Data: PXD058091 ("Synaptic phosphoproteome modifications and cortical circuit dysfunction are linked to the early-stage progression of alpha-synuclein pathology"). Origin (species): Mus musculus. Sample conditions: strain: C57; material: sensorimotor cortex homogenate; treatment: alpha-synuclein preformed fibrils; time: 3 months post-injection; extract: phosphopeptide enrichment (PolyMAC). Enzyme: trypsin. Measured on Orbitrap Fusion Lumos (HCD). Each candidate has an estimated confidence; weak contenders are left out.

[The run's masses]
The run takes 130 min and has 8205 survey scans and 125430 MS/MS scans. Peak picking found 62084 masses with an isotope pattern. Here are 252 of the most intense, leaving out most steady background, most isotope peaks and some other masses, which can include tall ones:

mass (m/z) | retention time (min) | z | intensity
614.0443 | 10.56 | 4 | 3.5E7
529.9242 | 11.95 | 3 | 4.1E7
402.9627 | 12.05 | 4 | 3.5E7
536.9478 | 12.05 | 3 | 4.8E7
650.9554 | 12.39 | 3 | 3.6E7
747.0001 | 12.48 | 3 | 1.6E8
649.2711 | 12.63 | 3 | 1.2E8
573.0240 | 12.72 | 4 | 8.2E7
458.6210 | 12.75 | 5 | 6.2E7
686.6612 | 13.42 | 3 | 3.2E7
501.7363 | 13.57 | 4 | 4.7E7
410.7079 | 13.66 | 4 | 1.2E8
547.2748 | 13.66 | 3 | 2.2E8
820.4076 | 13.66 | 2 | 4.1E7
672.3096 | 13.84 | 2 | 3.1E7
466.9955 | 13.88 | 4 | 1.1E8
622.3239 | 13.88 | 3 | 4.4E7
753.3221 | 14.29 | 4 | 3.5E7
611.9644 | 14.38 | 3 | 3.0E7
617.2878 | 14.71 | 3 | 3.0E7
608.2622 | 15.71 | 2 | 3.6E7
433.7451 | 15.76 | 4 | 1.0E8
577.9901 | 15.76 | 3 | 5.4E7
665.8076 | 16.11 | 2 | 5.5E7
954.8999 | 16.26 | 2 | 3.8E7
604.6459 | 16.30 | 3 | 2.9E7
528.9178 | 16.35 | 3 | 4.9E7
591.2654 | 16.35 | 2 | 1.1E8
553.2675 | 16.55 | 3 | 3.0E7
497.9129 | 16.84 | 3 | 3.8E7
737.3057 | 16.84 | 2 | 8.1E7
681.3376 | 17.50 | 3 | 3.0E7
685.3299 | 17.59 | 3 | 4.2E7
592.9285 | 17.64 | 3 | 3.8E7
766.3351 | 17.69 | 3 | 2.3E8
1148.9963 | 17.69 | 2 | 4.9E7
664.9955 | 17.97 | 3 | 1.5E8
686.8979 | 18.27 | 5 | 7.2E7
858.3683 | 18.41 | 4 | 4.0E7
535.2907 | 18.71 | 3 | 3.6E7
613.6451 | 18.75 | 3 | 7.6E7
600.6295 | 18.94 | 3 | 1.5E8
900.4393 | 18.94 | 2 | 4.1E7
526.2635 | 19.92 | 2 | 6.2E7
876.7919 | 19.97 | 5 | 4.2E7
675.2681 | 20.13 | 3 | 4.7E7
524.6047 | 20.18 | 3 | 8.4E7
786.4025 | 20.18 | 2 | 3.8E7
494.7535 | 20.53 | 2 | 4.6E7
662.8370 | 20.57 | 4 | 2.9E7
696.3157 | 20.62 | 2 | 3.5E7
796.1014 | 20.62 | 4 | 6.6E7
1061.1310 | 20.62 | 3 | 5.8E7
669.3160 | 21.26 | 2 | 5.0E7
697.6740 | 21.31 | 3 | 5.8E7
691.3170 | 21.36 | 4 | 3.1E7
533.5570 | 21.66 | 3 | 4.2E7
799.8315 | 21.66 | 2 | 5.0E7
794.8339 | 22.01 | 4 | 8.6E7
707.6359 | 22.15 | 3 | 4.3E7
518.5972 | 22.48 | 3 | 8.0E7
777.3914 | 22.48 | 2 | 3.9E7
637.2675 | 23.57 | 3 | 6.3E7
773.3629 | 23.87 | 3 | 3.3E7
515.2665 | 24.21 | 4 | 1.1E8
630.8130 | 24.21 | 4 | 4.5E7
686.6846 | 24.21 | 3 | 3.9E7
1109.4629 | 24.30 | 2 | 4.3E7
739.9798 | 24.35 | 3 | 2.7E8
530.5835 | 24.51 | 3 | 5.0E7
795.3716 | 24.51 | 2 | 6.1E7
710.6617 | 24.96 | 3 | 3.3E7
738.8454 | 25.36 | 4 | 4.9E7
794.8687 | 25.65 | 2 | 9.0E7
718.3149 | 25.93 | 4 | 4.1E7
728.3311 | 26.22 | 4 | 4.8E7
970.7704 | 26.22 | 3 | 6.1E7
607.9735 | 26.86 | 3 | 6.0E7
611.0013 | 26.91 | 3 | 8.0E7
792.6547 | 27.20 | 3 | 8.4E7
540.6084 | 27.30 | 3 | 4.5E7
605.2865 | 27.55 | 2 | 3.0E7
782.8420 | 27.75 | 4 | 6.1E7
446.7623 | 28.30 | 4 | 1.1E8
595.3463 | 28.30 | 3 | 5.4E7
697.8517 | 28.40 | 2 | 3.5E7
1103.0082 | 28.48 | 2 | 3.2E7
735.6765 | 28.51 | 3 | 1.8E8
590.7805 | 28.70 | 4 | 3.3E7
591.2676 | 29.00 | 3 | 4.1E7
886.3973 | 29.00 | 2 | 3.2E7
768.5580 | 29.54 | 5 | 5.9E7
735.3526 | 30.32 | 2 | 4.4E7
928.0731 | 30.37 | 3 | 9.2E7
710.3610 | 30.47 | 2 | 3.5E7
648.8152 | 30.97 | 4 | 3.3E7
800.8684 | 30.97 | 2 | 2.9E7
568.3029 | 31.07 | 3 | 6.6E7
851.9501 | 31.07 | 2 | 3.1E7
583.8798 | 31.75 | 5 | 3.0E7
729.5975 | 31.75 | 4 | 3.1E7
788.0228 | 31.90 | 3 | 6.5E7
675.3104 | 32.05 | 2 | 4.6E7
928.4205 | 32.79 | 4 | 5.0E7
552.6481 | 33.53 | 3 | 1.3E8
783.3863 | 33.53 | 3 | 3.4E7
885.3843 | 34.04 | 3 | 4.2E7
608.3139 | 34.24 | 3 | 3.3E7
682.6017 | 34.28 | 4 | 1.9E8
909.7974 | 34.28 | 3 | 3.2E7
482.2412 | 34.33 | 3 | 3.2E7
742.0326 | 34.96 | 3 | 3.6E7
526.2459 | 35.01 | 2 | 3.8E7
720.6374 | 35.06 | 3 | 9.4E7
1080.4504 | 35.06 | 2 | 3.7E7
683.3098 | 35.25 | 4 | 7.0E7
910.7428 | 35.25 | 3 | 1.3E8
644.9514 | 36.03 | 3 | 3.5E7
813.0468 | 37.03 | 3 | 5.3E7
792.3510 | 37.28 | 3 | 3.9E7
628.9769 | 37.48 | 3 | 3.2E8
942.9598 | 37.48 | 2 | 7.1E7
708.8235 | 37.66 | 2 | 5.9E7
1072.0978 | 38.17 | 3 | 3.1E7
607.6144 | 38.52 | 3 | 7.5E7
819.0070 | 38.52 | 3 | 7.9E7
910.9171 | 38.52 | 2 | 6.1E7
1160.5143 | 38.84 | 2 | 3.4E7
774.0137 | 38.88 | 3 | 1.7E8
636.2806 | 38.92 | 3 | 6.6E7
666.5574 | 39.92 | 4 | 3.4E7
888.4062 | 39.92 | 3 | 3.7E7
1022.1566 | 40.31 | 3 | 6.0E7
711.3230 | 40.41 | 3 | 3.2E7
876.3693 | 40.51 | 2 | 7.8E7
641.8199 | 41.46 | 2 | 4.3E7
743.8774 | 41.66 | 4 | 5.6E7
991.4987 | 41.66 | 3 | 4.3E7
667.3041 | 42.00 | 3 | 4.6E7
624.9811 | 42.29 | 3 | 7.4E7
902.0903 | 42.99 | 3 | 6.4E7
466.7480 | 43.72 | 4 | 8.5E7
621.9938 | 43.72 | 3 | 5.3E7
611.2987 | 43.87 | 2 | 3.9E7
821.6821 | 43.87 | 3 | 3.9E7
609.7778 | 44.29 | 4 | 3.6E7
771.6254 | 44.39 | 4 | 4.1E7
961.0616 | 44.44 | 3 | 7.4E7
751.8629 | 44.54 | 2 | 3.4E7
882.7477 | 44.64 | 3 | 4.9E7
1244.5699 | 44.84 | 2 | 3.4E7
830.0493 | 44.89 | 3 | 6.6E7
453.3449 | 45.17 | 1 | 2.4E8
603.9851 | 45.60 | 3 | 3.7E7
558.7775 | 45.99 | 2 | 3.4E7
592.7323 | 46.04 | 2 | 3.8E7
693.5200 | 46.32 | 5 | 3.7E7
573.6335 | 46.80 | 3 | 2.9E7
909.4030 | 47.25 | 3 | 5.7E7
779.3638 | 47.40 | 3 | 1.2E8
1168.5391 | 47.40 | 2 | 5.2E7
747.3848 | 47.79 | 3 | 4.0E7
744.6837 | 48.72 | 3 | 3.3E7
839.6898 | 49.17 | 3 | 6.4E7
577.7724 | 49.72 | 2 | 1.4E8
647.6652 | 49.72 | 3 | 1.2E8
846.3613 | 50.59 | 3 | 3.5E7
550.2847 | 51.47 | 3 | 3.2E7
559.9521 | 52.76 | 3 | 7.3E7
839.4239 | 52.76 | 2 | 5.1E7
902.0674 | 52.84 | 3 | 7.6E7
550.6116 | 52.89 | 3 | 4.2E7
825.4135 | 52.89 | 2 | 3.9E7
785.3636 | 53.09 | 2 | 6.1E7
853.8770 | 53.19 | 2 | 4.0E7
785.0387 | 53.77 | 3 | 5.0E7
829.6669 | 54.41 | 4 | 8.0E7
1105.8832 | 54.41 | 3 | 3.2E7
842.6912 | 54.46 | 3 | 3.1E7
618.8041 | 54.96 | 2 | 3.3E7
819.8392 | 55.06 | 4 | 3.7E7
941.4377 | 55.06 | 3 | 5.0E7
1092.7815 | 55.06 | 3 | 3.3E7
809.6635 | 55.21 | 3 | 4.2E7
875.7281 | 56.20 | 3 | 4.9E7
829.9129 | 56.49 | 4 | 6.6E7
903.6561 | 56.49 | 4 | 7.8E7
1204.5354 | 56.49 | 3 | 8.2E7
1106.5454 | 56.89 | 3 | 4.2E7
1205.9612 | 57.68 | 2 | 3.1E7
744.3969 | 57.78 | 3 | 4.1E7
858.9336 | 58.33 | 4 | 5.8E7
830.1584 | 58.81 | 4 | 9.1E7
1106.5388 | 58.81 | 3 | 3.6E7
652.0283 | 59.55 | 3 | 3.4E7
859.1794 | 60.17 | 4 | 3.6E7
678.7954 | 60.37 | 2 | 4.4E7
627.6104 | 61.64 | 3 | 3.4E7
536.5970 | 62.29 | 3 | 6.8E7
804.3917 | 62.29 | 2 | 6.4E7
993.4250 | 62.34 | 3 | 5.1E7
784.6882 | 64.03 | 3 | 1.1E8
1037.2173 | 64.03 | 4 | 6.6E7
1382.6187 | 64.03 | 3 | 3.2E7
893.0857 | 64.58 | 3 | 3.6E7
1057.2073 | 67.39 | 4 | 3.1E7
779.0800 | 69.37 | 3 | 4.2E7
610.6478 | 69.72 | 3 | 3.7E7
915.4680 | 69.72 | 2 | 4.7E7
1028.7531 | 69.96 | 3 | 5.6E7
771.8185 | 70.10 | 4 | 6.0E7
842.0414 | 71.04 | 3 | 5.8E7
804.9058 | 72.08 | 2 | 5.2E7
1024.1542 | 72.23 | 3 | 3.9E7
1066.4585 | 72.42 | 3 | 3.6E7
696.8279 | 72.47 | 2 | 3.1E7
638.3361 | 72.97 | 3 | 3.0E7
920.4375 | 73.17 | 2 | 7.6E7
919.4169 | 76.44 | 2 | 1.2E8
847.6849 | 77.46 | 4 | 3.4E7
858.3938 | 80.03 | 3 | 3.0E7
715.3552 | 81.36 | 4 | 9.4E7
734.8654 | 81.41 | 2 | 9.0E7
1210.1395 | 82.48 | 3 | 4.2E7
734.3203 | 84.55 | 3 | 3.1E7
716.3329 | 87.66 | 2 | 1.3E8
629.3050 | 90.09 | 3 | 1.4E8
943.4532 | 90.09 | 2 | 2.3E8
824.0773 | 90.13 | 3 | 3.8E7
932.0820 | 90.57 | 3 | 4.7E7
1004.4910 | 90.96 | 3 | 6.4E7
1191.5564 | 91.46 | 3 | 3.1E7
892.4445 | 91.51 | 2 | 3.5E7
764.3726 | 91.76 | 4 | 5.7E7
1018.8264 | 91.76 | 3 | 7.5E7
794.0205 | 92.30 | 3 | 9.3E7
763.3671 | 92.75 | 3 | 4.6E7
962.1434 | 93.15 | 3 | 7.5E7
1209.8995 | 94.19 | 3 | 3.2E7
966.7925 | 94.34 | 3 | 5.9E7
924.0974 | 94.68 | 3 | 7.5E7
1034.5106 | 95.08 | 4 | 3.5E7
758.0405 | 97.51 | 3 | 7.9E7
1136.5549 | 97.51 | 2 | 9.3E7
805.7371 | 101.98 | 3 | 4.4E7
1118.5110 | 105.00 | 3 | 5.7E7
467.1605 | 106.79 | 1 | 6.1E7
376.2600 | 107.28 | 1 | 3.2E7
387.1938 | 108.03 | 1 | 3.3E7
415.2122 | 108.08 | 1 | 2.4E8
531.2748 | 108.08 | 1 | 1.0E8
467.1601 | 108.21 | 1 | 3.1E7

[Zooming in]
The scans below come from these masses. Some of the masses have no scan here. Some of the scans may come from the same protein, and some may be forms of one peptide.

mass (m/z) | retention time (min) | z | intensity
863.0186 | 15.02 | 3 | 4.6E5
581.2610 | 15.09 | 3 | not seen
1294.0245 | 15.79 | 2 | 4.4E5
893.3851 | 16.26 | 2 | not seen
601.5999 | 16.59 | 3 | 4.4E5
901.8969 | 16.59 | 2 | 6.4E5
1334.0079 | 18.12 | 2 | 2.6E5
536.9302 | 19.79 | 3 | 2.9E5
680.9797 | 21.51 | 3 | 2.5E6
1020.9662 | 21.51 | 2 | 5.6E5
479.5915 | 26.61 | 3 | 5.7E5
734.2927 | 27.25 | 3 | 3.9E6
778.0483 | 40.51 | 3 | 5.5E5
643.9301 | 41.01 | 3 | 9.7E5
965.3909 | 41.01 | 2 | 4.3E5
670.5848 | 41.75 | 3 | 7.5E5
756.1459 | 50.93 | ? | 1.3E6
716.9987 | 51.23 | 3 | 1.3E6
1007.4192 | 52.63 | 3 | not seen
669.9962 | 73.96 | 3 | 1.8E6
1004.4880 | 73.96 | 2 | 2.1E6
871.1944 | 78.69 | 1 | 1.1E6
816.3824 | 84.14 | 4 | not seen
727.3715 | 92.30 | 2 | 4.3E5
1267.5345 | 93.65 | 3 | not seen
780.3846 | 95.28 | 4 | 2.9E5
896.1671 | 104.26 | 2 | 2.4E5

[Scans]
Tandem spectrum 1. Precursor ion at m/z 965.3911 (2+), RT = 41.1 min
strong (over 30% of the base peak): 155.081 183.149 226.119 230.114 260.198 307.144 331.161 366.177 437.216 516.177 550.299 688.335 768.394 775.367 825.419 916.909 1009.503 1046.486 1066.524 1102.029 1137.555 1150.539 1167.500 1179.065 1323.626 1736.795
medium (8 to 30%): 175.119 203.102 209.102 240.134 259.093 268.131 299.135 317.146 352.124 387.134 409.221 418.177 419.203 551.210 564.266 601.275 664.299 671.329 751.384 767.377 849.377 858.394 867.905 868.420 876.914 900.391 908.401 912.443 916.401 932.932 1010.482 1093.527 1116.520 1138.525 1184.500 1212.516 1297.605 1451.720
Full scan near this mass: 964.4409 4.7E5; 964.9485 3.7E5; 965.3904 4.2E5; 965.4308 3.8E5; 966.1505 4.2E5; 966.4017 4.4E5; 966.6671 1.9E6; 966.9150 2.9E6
Marked peaks: y2 = 260.198, y6 = 775.367, y9 = 1046.486, b3 = 366.177, b4 = 437.216, b5 = 550.299, b4-H2O = 419.203, a4 = 409.221, precursor-H3PO4^2 = 916.401, int PC(cam)E = 387.134, int PC(cam)EE = 516.177, precursor-H3PO4^2 isotope = 916.909
Likeliest peptide: LDHALS(ph)S(ph)PSSPC(cam)EEIK
Match confidence: very likely
Source protein: Phytanoyl-CoA hydroxylase-interacting protein-like (Phyhipl, Q8BGT8)

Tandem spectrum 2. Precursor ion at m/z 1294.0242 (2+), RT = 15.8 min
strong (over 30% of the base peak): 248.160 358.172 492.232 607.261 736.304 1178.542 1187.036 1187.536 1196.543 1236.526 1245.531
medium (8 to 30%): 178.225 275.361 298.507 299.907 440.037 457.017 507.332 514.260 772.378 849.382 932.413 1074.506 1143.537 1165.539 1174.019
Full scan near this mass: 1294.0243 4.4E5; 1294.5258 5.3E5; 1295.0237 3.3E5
Marked peaks: y2 = 248.160, y4 = 492.232, y5 = 607.261, y6 = 736.304, y7 = 849.382, y10 = 1165.539, b3 = 358.172, b5 = 514.260, b10 = 1074.506, y8-H2O = 932.413, b11-H3PO4 = 1143.537
Likeliest peptide: KNDGVKESSES(ph)T(ph)NTTIEDEDTK
Match confidence: long shot
Other candidates: KNDGVKESSES(ph)TNTT(ph)IEDEDTK (long shot); KNDGVKESSES(ph)TNT(ph)TIEDEDTK (long shot); KNDGVKESSEST(ph)NTT(ph)IEDEDTK (long shot)
Source protein: Calcium/calmodulin-dependent protein kinase type II subunit alpha (Camk2a, P11798), if the peptide is right

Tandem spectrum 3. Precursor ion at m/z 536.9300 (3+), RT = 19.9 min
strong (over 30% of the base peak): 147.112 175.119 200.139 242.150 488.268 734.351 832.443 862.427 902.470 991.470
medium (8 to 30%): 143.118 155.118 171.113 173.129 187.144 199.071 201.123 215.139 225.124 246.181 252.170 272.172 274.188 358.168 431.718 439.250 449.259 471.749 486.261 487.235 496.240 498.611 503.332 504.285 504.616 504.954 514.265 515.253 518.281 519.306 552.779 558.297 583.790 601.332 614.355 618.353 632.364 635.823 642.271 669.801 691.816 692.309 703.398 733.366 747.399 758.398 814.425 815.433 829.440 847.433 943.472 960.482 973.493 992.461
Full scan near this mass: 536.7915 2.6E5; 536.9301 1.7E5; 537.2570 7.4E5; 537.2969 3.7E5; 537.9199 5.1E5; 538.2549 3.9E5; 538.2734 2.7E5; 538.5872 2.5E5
Marked peaks: y1 = 175.119, y2 = 274.188, y4 = 503.332, y4^2 = 252.170, y5 = 618.353, y6 = 747.399, y7 = 862.427, y7^2 = 431.718, y8 = 991.470, y8^2 = 496.240, y9^2 = 552.779, y5-NH3 = 601.332, y8-H2O^2 = 487.235
Likeliest peptide: STNTTIEDEDTKVR
Match confidence: near certain
Source protein: Calcium/calmodulin-dependent protein kinase type II subunit alpha (Camk2a, P11798)

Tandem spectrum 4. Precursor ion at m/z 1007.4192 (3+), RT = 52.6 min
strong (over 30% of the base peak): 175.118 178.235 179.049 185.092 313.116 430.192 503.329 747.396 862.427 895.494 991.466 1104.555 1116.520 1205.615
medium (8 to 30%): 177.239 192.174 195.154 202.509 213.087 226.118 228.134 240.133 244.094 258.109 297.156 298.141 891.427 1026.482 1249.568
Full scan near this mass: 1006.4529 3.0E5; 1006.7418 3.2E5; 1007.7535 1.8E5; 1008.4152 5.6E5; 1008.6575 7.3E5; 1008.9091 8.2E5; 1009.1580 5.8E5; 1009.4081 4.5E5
Marked peaks: y1 = 175.118, y4 = 503.329, y6 = 747.396, y7 = 862.427, y8 = 991.466, y9 = 1104.555, y10 = 1205.615, b3-H2O = 244.094, b5-H2O = 430.192
Likeliest peptide: SSSSVQLMES(ph)S(ph)ESTNTTIEDEDTKVR
Match confidence: long shot
Other candidates: SSSSVQLMES(ph)SES(ph)TNTTIEDEDTKVR (long shot); SSSSVQLMESS(ph)ES(ph)TNTTIEDEDTKVR (long shot); SSSS(ph)VQLMES(ph)SESTNTTIEDEDTKVR (long shot)
Source protein: a variant or close relative of Calcium/calmodulin-dependent protein kinase type II subunit alpha (Camk2a, P11798), if the peptide is right

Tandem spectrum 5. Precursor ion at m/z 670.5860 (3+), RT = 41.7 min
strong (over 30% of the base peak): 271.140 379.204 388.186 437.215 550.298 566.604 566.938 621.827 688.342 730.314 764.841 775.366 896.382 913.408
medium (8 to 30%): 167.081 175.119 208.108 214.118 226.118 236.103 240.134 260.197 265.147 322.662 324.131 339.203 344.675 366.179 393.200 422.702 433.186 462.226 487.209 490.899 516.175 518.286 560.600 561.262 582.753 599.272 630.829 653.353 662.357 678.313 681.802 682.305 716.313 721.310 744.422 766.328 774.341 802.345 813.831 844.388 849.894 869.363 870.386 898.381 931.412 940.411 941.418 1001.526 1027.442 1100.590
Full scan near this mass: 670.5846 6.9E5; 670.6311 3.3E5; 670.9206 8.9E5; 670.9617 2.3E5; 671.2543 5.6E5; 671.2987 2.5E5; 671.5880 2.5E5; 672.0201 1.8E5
Compared with scan 1, the neutral mass is about 79.97 Da heavier. The peaks in common include that scan's b3, b4, b5, y2 and y6.
Marked peaks: y2 = 260.197, y4 = 518.286, y5 = 678.313, y6 = 775.366, y6^2 = 388.186, b3 = 366.179, b4 = 437.215, b5 = 550.298, y7-H3PO4 = 844.388, y8-H3PO4 = 931.412, int DHA = 324.131, int PC(cam)EE = 516.175
Likeliest peptide: LDHALS(ph)S(ph)PSS(ph)PC(cam)EEIK
Match confidence: likely
Other candidates: LDHALSS(ph)PS(ph)S(ph)PC(cam)EEIK (long shot)
Source protein: Phytanoyl-CoA hydroxylase-interacting protein-like (Phyhipl, Q8BGT8)

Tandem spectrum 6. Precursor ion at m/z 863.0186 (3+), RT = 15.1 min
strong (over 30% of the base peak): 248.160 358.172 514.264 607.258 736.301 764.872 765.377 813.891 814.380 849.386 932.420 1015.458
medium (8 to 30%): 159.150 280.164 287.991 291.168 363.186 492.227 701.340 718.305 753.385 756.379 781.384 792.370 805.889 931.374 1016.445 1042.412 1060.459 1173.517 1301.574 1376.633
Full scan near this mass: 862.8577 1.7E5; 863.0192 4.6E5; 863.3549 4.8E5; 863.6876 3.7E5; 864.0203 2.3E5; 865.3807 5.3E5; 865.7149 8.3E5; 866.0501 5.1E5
Marked peaks: y2 = 248.160, y3 = 363.186, y4 = 492.227, y5 = 607.258, y6 = 736.301, y7 = 849.386, b3 = 358.172, b5 = 514.264, y8-H3PO4 = 932.420, b7-H2O = 753.385
Likeliest peptide: KNDGVKESSES(ph)TNTT(ph)IEDEDTK
Match confidence: long shot
Other candidates: KNDGVKESSEST(ph)NTT(ph)IEDEDTK (long shot); KNDGVKESS(ph)ESTNTT(ph)IEDEDTK (long shot); KNDGVKES(ph)SESTNTT(ph)IEDEDTK (long shot)
Source protein: Calcium/calmodulin-dependent protein kinase type II subunit alpha (Camk2a, P11798), if the peptide is right

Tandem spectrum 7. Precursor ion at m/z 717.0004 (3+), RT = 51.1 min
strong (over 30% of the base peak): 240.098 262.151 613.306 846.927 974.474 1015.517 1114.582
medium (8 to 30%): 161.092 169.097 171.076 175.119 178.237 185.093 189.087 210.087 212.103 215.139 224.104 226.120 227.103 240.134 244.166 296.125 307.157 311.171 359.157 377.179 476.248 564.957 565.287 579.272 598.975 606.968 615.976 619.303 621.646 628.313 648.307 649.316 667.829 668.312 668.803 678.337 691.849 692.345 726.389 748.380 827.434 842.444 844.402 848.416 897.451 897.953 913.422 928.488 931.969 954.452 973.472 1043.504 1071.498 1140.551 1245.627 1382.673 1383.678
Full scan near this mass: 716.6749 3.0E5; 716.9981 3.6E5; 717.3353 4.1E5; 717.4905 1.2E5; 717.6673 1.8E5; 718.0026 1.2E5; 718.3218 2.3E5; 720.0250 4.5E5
Marked peaks: y1 = 175.119, y2 = 262.151, y3 = 377.179, y4 = 476.248, y5 = 613.306, y5^2 = 307.157, y6 = 726.389, y7 = 827.434, y8 = 928.488, y9 = 1015.517, y10 = 1114.582, y11 = 1245.627, y12 = 1382.673, y12^2 = 691.849, y15^2 = 846.927, y16^2 = 897.451, b2 = 189.087, y17-H3PO4^2 = 931.969, b2-H2O = 171.076, b4-H3PO4 = 359.157, a2 = 161.092, int PN = 212.103, int TL = 215.139, int PNV = 311.171, int PNVHM = 579.272, int PNVHMV = 678.337, y16^2 isotope = 897.953, y12 isotope = 1383.678
Likeliest peptide: STS(ph)TPNVHMVSTTLHVDSR
Match confidence: likely
Other candidates: STST(ph)PNVHMVSTTLHVDSR (long shot)
Source protein: RAF proto-oncogene serine/threonine-protein kinase (Raf1, Q99N57)

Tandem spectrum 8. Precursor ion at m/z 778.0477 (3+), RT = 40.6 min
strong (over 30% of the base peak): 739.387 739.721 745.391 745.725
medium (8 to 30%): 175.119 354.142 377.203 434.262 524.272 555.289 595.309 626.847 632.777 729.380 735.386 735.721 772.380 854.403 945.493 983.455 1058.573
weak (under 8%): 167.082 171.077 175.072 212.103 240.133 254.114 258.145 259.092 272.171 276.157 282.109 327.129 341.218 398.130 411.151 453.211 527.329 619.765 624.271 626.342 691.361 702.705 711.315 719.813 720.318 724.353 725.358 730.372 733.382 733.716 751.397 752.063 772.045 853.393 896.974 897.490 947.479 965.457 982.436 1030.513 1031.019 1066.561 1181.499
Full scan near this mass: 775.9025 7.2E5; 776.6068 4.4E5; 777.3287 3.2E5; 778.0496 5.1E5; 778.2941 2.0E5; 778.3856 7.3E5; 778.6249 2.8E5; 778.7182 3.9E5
Marked peaks: y1 = 175.119, y5 = 527.329, y8^2 = 434.262, y12^2 = 626.342, y17^2 = 896.974, y10-NH3 = 1066.561, b20-H3PO4^2 = 1030.513, precursor-H3PO4^3 = 745.391, precursor-H2O^3 = 772.045, y12^2 isotope = 626.847, precursor-H3PO4^3 isotope = 745.725, b20-H3PO4^2 isotope = 1031.019
Likeliest peptide: ES(ph)SREALVEPASESPRPALAR
Match confidence: toss-up
Other candidates: ESS(ph)REALVEPASESPRPALAR (toss-up)
Source protein: Na(+)/H(+) exchange regulatory cofactor NHE-RF1 (Nherf1, P70441)

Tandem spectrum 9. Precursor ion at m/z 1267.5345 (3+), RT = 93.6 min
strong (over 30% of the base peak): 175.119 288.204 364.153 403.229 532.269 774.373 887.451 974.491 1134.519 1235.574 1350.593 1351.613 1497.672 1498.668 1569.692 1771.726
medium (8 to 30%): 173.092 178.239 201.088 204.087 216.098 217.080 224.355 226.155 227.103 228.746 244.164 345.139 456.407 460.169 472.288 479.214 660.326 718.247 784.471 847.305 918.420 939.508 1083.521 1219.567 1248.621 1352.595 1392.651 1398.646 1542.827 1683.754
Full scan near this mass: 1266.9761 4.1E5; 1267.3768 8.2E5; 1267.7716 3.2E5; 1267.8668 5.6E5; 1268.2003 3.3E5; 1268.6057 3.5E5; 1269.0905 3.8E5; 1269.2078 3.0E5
Marked peaks: y1 = 175.119, y2 = 288.204, y3 = 403.229, y4 = 532.269, y5 = 660.326, y6 = 774.373, y7 = 887.451, y8 = 974.491, y9 = 1134.519, y10 = 1235.574, y11 = 1350.593, y12 = 1497.672, y14 = 1683.754, b2 = 216.098, b3 = 345.139, b4 = 460.169, b6 = 718.247, b7 = 847.305, int SE = 217.080, int SEF = 364.153
Likeliest peptide: SQEDEEEISTS(ph)PGVSEFVSDAFDTC(cam)SLNQEDLR
Match confidence: toss-up
Other candidates: SQEDEEEISTSPGVSEFVS(ph)DAFDTC(cam)SLNQEDLR (long shot); SQEDEEEIS(ph)TSPGVSEFVSDAFDTC(cam)SLNQEDLR (long shot); SQEDEEEIST(ph)SPGVSEFVSDAFDTC(cam)SLNQEDLR (long shot)
Source protein: Synapse-associated protein 1 (Syap1, Q9D5V6)

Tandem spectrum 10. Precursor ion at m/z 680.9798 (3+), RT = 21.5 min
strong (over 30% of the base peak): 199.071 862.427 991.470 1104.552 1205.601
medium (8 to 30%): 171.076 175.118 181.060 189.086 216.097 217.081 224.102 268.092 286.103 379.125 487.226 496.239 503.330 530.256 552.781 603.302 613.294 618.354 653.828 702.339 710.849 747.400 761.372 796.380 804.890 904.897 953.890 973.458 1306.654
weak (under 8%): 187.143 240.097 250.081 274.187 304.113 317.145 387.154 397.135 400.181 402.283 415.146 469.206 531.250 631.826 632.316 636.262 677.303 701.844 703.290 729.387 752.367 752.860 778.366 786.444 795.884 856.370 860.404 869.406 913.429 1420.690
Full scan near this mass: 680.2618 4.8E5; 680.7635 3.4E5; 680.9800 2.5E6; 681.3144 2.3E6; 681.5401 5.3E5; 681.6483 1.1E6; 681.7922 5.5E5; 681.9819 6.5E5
Relative to scan 3, this peptide measures about 432.15 Da heavier. Shared peaks include that scan's y2, y4, y5, y6, y7, y8, y8^2 and y9^2.
Marked peaks: y1 = 175.118, y2 = 274.187, y3 = 402.283, y4 = 503.330, y5 = 618.354, y6 = 747.400, y7 = 862.427, y8 = 991.470, y8^2 = 496.239, y9 = 1104.552, y9^2 = 552.781, y10 = 1205.601, y10^2 = 603.302, y11 = 1306.654, y11^2 = 653.828, y12 = 1420.690, y12^2 = 710.849, y13^2 = 761.372, y14^2 = 804.890, y15^2 = 869.406, b2 = 217.081, b3 = 304.113, y6-H2O = 729.387, y8-H2O = 973.458, y12-H2O^2 = 701.844, y12-NH3^2 = 702.339, y13-H2O^2 = 752.367, y13-NH3^2 = 752.860, y14-H2O^2 = 795.884, y14-NH3^2 = 796.380, y15-H2O^2 = 860.404, b2-H2O = 199.071, b3-H2O = 286.103, b4-H2O = 415.146, a2 = 189.086, int TN = 216.097, int TNT = 317.145
Likeliest peptide: ESSESTNTTIEDEDTKVR
Match confidence: near certain
Source protein: Calcium/calmodulin-dependent protein kinase type II subunit alpha (Camk2a, P11798)

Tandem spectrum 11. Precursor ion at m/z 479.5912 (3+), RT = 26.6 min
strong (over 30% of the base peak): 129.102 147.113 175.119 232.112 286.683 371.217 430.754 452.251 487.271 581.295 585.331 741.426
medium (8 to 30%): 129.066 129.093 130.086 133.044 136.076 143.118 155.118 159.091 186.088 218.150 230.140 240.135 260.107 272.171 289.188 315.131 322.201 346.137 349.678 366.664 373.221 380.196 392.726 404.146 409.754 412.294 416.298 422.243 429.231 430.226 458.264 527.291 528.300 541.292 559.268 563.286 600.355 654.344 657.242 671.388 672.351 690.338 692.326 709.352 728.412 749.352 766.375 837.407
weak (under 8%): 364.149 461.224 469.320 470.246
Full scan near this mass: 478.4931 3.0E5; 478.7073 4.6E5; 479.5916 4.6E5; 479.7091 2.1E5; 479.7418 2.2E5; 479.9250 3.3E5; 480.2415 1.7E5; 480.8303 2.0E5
Marked peaks: y1 = 147.113, y2 = 218.150, y3 = 289.188, y4 = 452.251, y5 = 581.295, y6 = 709.352, y7 = 766.375, y8 = 837.407, b2 = 260.107, b4 = 487.271, b5 = 600.355, b6 = 671.388, b7 = 728.412, y1-H2O = 129.102, y1-NH3 = 130.086, y5-H2O = 563.286, y6-NH3 = 692.326, y7-NH3 = 749.352, b4-NH3 = 470.246, a1 = 133.044, a2 = 232.112, int GQE = 315.131, int EYA-H2O = 346.137, int EYA = 364.149, int KVLA = 412.294, Y immonium = 136.076
Likeliest peptide: C(cam)VKVLAGQEYAAK
Match confidence: near certain
Source protein: Calcium/calmodulin-dependent protein kinase type II subunit alpha (Camk2a, P11798)

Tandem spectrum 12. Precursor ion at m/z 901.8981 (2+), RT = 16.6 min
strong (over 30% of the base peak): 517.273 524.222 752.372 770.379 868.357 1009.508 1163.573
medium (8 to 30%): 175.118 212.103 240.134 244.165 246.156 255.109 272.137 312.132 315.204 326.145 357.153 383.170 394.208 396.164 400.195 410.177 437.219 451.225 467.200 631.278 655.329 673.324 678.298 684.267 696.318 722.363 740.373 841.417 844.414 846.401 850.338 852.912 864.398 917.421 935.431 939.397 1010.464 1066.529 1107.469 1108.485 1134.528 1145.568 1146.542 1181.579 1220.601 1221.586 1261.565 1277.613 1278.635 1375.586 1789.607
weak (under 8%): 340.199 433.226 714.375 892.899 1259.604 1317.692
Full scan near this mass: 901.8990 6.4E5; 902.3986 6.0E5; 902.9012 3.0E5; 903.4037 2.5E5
Marked peaks: y1 = 175.118, y2 = 246.156, y5 = 517.273, y6 = 684.267, y8 = 868.357, y9 = 939.397, y11 = 1107.469, y13 = 1261.565, y13^2 = 631.278, y15 = 1375.586, b6 = 357.153, b11 = 696.318, b13 = 864.398, b14 = 935.431, y7-H3PO4 = 673.324, y8-H3PO4 = 770.379, y8-H2O = 850.338, y9-H3PO4 = 841.417, y11-H3PO4 = 1009.508, y12-H3PO4 = 1066.529, y13-H3PO4 = 1163.573, y14-H3PO4 = 1220.601, y15-H3PO4 = 1277.613, b7-H2O = 410.177, b8-H2O = 467.200, b9-H2O = 524.222, b11-H2O = 678.298, b13-H2O = 846.401, b14-H2O = 917.421, precursor-H3PO4^2 = 852.912, precursor-H2O^2 = 892.899, int GGP = 212.103, int PAA = 240.134, int PGPAA = 394.208
Likeliest peptide: AGGGGGAGGPGPAAPSS(ph)PSSAR
Match confidence: very likely
Source protein: ubiquitinyl hydrolase 1 (Usp31, E9Q6Y8)

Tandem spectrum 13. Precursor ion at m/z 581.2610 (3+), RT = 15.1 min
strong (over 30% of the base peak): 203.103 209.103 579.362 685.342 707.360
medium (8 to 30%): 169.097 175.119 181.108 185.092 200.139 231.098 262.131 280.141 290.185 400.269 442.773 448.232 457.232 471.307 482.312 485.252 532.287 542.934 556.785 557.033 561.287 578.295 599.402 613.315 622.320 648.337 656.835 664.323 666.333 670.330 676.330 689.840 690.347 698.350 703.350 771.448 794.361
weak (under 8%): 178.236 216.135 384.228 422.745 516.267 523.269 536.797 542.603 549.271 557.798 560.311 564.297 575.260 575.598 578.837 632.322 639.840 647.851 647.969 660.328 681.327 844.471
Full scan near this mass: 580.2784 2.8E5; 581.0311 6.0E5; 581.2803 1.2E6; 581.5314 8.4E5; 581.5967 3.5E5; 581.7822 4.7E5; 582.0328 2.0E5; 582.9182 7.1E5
Marked peaks: y1 = 175.119, y3 = 400.269, y4 = 471.307, y5 = 599.402, y7 = 771.448, y8^2 = 442.773, y10^2 = 557.798, y11^2 = 622.320, b2 = 231.098, y11-H2O^2 = 613.315, y12-H3PO4^2 = 656.835, y13-H3PO4^2 = 707.360, a2 = 203.103, precursor-H2O^3 = 575.260, precursor-H2O^3 isotope = 575.598
Likeliest peptide: TETS(ph)EDDLGDKAPKR
Match confidence: very likely
Source protein: Receptor expression-enhancing protein 2 (Reep2, Q8VCD6)

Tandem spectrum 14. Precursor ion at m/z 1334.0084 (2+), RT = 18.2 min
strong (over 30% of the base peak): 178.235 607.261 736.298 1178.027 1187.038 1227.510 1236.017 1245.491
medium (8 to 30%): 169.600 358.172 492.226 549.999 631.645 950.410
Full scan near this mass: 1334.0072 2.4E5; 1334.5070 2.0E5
Marked peaks: nothing assigned
Likeliest peptide: unassigned

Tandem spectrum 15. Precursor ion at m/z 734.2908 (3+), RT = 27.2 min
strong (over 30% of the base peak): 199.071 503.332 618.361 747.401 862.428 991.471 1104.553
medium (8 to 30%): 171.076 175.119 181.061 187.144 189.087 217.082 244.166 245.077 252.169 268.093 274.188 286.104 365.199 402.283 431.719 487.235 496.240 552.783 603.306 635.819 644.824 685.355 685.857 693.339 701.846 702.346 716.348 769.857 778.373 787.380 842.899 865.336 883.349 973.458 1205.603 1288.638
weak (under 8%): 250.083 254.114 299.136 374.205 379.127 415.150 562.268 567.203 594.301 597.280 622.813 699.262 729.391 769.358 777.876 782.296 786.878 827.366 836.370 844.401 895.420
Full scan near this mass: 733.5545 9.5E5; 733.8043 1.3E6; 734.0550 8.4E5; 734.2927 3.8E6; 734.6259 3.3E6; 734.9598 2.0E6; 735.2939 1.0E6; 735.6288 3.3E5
Marked peaks: y1 = 175.119, y2 = 274.188, y3 = 402.283, y4 = 503.332, y4^2 = 252.169, y5 = 618.361, y6 = 747.401, y6^2 = 374.205, y7 = 862.428, y7^2 = 431.719, y8 = 991.471, y8^2 = 496.240, y9 = 1104.553, y9^2 = 552.783, y10 = 1205.603, y10^2 = 603.306, b2 = 217.082, y6-H2O = 729.391, y6-H2O^2 = 365.199, y8-H2O = 973.458, y8-H2O^2 = 487.235, y10-H2O^2 = 594.301, y11-H3PO4 = 1288.638, y11-H3PO4^2 = 644.824, y12-H3PO4^2 = 701.846, b2-H2O = 199.071, b3-H2O = 286.104, b4-H2O = 415.150, a2 = 189.087, int ED = 245.077, y12-H3PO4^2 isotope = 702.346
Likeliest peptide: ESSES(ph)TNT(ph)TIEDEDTKVR
Match confidence: toss-up
Other candidates: ESS(ph)ESTNT(ph)TIEDEDTKVR (long shot); ESSEST(ph)NT(ph)TIEDEDTKVR (long shot); ES(ph)SESTNT(ph)TIEDEDTKVR (long shot)
Source protein: Calcium/calmodulin-dependent protein kinase type II subunit alpha (Camk2a, P11798)

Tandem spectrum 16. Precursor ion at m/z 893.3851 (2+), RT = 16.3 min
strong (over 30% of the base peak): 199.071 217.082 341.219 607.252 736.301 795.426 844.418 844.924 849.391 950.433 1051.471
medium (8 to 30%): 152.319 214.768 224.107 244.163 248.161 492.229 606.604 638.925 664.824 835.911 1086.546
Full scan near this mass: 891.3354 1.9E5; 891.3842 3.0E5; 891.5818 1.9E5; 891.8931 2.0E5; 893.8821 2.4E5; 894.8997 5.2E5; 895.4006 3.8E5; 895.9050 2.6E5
Against scan 10, this peptide measures about 255.16 Da lighter. Recurring here: scan 10's b2. Moved by the same mass: that scan's y4 to 248.161 (y2 here), y6 to 492.229 (y4 here), y7 to 607.252 (y5 here), y8 to 736.301 (y6 here), y9 to 849.391 (y7 here).
Marked peaks: y2 = 248.161, y4 = 492.229, y5 = 607.252, y6 = 736.301, y7 = 849.391, y8 = 950.433, y9 = 1051.471, b2 = 217.082, b2-H2O = 199.071
Likeliest peptide: ESSESTNTTIEDEDTK
Match confidence: near certain
Source protein: Calcium/calmodulin-dependent protein kinase type II subunit alpha (Camk2a, P11798)

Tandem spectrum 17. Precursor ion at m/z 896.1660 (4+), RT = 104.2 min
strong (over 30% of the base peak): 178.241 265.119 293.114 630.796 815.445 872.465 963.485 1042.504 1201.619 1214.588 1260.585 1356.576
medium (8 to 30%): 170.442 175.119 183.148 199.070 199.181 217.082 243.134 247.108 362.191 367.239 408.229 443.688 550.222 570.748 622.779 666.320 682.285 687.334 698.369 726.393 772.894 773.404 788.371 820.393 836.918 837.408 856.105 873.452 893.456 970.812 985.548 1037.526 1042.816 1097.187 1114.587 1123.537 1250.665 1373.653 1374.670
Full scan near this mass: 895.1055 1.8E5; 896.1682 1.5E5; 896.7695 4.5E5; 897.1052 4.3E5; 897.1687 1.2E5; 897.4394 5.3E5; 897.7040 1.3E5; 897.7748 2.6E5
Marked peaks: y1 = 175.119, y6 = 698.369, y8 = 963.485, y9 = 1123.537, y10 = 1260.585, y10^2 = 630.796, y11 = 1373.653, y11^2 = 687.334, y14^2 = 836.918, y15^2 = 893.456, y20^2 = 1214.588, y27^3 = 1042.504, b2 = 293.114, a2 = 265.119
Likeliest peptide: EYYSEADASHC(cam)IQQILEAVLHC(cam)HQMGVVHR isolated at M+1
Match confidence: toss-up
Other candidates: EYYSEADASHC(cam)IQ(deam)QILEAVLHC(cam)HQMGVVHR (long shot); EYYSEADASHC(cam)IQQ(deam)ILEAVLHC(cam)HQMGVVHR (long shot)
Source protein: Calcium/calmodulin-dependent protein kinase type II subunit alpha (Camk2a, P11798) (or a close relative)

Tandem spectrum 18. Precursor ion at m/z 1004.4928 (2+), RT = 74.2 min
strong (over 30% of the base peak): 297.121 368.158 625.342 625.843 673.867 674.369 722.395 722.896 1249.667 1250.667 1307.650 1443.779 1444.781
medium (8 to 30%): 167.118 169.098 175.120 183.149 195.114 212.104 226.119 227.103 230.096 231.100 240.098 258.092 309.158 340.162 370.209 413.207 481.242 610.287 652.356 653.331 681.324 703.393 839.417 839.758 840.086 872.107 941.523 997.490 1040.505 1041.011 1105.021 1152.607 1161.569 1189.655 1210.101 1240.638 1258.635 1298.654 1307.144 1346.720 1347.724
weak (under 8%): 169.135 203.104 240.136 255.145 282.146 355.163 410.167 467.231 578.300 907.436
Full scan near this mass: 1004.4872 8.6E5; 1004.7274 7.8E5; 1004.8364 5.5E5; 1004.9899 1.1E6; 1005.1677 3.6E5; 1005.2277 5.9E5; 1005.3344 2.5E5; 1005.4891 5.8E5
Marked peaks: y1 = 175.120, y6 = 674.369, y9 = 941.523, y11 = 1152.607, y12 = 1249.667, y12^2 = 625.342, y13 = 1346.720, y13^2 = 673.867, y14 = 1443.779, y14^2 = 722.395, y2-NH3 = 255.145, b3-H3PO4 = 240.098, b4-H3PO4 = 297.121, b5-H3PO4 = 368.158, b6-H3PO4 = 467.231, int PPN = 309.158, y12^2 isotope = 625.843, y14^2 isotope = 722.896, y12 isotope = 1250.667, y13 isotope = 1347.724, y14 isotope = 1444.781
Likeliest peptide: (ac)-S(ph)AGGAVPPPPNPAVSFPAPR
Match confidence: near certain
Source protein: Protein MAL2 (Mal2, Q8BI08)

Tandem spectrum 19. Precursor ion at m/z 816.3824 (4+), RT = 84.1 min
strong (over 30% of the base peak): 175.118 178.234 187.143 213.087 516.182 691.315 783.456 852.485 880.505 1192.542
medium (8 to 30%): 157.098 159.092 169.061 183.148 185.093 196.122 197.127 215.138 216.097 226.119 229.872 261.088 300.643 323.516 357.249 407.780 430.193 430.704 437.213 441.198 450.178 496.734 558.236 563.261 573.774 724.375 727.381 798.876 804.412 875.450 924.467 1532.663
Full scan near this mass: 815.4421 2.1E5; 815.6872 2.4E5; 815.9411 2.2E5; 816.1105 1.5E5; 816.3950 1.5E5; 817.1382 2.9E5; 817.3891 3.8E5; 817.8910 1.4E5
Marked peaks: y1 = 175.118, y3 = 450.178, y4 = 563.261, y5 = 691.315, y6 = 804.412, y7 = 875.450, b4 = 437.213, b7 = 724.375
Likeliest peptide: LDHALSSPSS(ph)PC(cam)EEIKNLSLEAIQLC(cam)DR
Match confidence: long shot
Other candidates: LDHALSSPSSPC(cam)EEIKNLS(ph)LEAIQLC(cam)DR (long shot); LDHALSS(ph)PSSPC(cam)EEIKNLSLEAIQLC(cam)DR (long shot); LDHALSSPS(ph)SPC(cam)EEIKNLSLEAIQLC(cam)DR (long shot)
Source protein: Phytanoyl-CoA hydroxylase-interacting protein-like (Phyhipl, Q8BGT8)

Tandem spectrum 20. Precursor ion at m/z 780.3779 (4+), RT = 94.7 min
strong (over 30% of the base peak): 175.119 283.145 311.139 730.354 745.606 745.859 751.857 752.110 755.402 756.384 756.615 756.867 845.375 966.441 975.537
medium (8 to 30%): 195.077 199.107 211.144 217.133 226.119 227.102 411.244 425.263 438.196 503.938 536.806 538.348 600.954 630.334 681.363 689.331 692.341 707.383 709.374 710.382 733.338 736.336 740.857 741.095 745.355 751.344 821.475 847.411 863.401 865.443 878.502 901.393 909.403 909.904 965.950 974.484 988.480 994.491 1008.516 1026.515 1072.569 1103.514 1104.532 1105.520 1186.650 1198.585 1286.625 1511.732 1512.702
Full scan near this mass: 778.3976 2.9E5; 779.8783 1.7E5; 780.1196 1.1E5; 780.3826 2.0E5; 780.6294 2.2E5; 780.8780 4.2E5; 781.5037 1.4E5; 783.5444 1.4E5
Marked peaks: y1 = 175.119, y3 = 425.263, y4 = 538.348, y6 = 821.475, y6^2 = 411.244, y7 = 878.502, y9^2 = 536.806, y11 = 1186.650, y14^2 = 755.402, y14^3 = 503.938, b6 = 730.354, b8 = 974.484, b9 = 1103.514, b2-H2O = 195.077, b4-NH3^2 = 226.119, b5-H2O^2 = 283.145, b10-H2O = 1198.585, b13-H3PO4 = 1511.732, b14-NH3^2 = 845.375, int PPEGG = 438.196
Likeliest peptide: DPVRDFPFELS(ph)PEPPEGGPPGPWILHR
Match confidence: very likely
Source protein: N-terminal kinase-like protein (Scyl1, Q9EQC5)

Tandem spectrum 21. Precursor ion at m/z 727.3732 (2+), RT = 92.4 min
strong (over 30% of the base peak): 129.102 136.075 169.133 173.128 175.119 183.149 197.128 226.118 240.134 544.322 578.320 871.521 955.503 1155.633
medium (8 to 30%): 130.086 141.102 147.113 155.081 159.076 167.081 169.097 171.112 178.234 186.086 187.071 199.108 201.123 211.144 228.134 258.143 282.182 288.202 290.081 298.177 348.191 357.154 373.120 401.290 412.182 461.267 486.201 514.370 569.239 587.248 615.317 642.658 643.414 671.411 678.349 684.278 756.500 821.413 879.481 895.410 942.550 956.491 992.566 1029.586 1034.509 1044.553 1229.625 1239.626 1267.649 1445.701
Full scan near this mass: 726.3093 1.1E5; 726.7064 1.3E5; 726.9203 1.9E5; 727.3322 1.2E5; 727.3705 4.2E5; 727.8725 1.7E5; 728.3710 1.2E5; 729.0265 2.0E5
Marked peaks: y1 = 175.119, y2 = 288.202, y3 = 401.290, y4 = 514.370, y5 = 643.414, y6 = 756.500, y7 = 871.521, y8 = 942.550, y9 = 1029.586, b2 = 201.123, b3 = 258.143, y11-H3PO4 = 1155.633, y11-H3PO4^2 = 578.320, b3-H2O = 240.134, a2 = 173.128
Likeliest peptide: SLGS(ph)SADLELLLR
Match confidence: very likely
Source protein: Solute carrier family 35 member C2 (Slc35c2, Q8VCX2)

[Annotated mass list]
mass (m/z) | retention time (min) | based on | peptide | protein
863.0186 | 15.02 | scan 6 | KNDGVKESSES(ph)TNTT(ph)IEDEDTK (only a guess) | Camk2a, if the peptide is right
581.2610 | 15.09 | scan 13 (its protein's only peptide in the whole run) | TETS(ph)EDDLGDKAPKR | Reep2 (rests on one peptide)
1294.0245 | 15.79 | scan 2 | KNDGVKESSES(ph)T(ph)NTTIEDEDTK (only a guess) | Camk2a, if the peptide is right
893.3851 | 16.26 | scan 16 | ESSESTNTTIEDEDTK | Camk2a
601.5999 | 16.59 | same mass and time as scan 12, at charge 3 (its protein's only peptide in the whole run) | AGGGGGAGGPGPAAPSS(ph)PSSAR | Usp31 (rests on one peptide)
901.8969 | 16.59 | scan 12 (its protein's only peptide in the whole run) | AGGGGGAGGPGPAAPSS(ph)PSSAR | Usp31 (rests on one peptide)
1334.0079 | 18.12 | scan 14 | unlabelled | -
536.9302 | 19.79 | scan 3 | STNTTIEDEDTKVR | Camk2a
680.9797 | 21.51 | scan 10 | ESSESTNTTIEDEDTKVR | Camk2a
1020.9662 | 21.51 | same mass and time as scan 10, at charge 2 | ESSESTNTTIEDEDTKVR | Camk2a
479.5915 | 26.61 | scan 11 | C(cam)VKVLAGQEYAAK | Camk2a
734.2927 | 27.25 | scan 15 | ESSES(ph)TNT(ph)TIEDEDTKVR (site uncertain) | Camk2a
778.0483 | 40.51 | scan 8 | ES(ph)SREALVEPASESPRPALAR (site uncertain) | Nherf1
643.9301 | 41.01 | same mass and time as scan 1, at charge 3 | LDHALS(ph)S(ph)PSSPC(cam)EEIK | Phyhipl
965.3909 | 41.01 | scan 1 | LDHALS(ph)S(ph)PSSPC(cam)EEIK | Phyhipl
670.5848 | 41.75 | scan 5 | LDHALS(ph)S(ph)PSS(ph)PC(cam)EEIK (site uncertain) | Phyhipl
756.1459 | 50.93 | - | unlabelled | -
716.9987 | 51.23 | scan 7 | STS(ph)TPNVHMVSTTLHVDSR (site uncertain) | Raf1
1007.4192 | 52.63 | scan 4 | SSSSVQLMES(ph)S(ph)ESTNTTIEDEDTKVR (only a guess) | a variant or close relative of Camk2a, if the peptide is right
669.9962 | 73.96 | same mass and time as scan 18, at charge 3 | (ac)-S(ph)AGGAVPPPPNPAVSFPAPR | Mal2
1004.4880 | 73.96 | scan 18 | (ac)-S(ph)AGGAVPPPPNPAVSFPAPR | Mal2
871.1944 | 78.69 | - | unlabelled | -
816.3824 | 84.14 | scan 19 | LDHALSSPSS(ph)PC(cam)EEIKNLSLEAIQLC(cam)DR (site uncertain) | Phyhipl
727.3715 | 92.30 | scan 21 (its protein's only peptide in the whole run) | SLGS(ph)SADLELLLR | Slc35c2 (rests on one peptide)
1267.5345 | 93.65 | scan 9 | SQEDEEEISTS(ph)PGVSEFVSDAFDTC(cam)SLNQEDLR (site uncertain) | Syap1
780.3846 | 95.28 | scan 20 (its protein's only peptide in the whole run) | DPVRDFPFELS(ph)PEPPEGGPPGPWILHR | Scyl1 (rests on one peptide)
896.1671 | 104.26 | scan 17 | EYYSEADASHC(cam)IQQILEAVLHC(cam)HQMGVVHR isolated at M+1 (modification uncertain) | Camk2a (or a close relative)

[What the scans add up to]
- Scans 1, 5 and 19: 2 peptides of Phytanoyl-CoA hydroxylase-interacting protein-like (Phyhipl, Q8BGT8). These scans cover residues 6-33 of its 375 residues.
- Scans 3, 10, 11, 15, 16 and 17: 5 peptides of Calcium/calmodulin-dependent protein kinase type II subunit alpha (Camk2a, P11798). These scans cover residues 30-42, 105-134 and 329-346 of its 478 residues. 1 of the peptides could also come from a close relative. Scans 2, 4 and 6 may belong here too.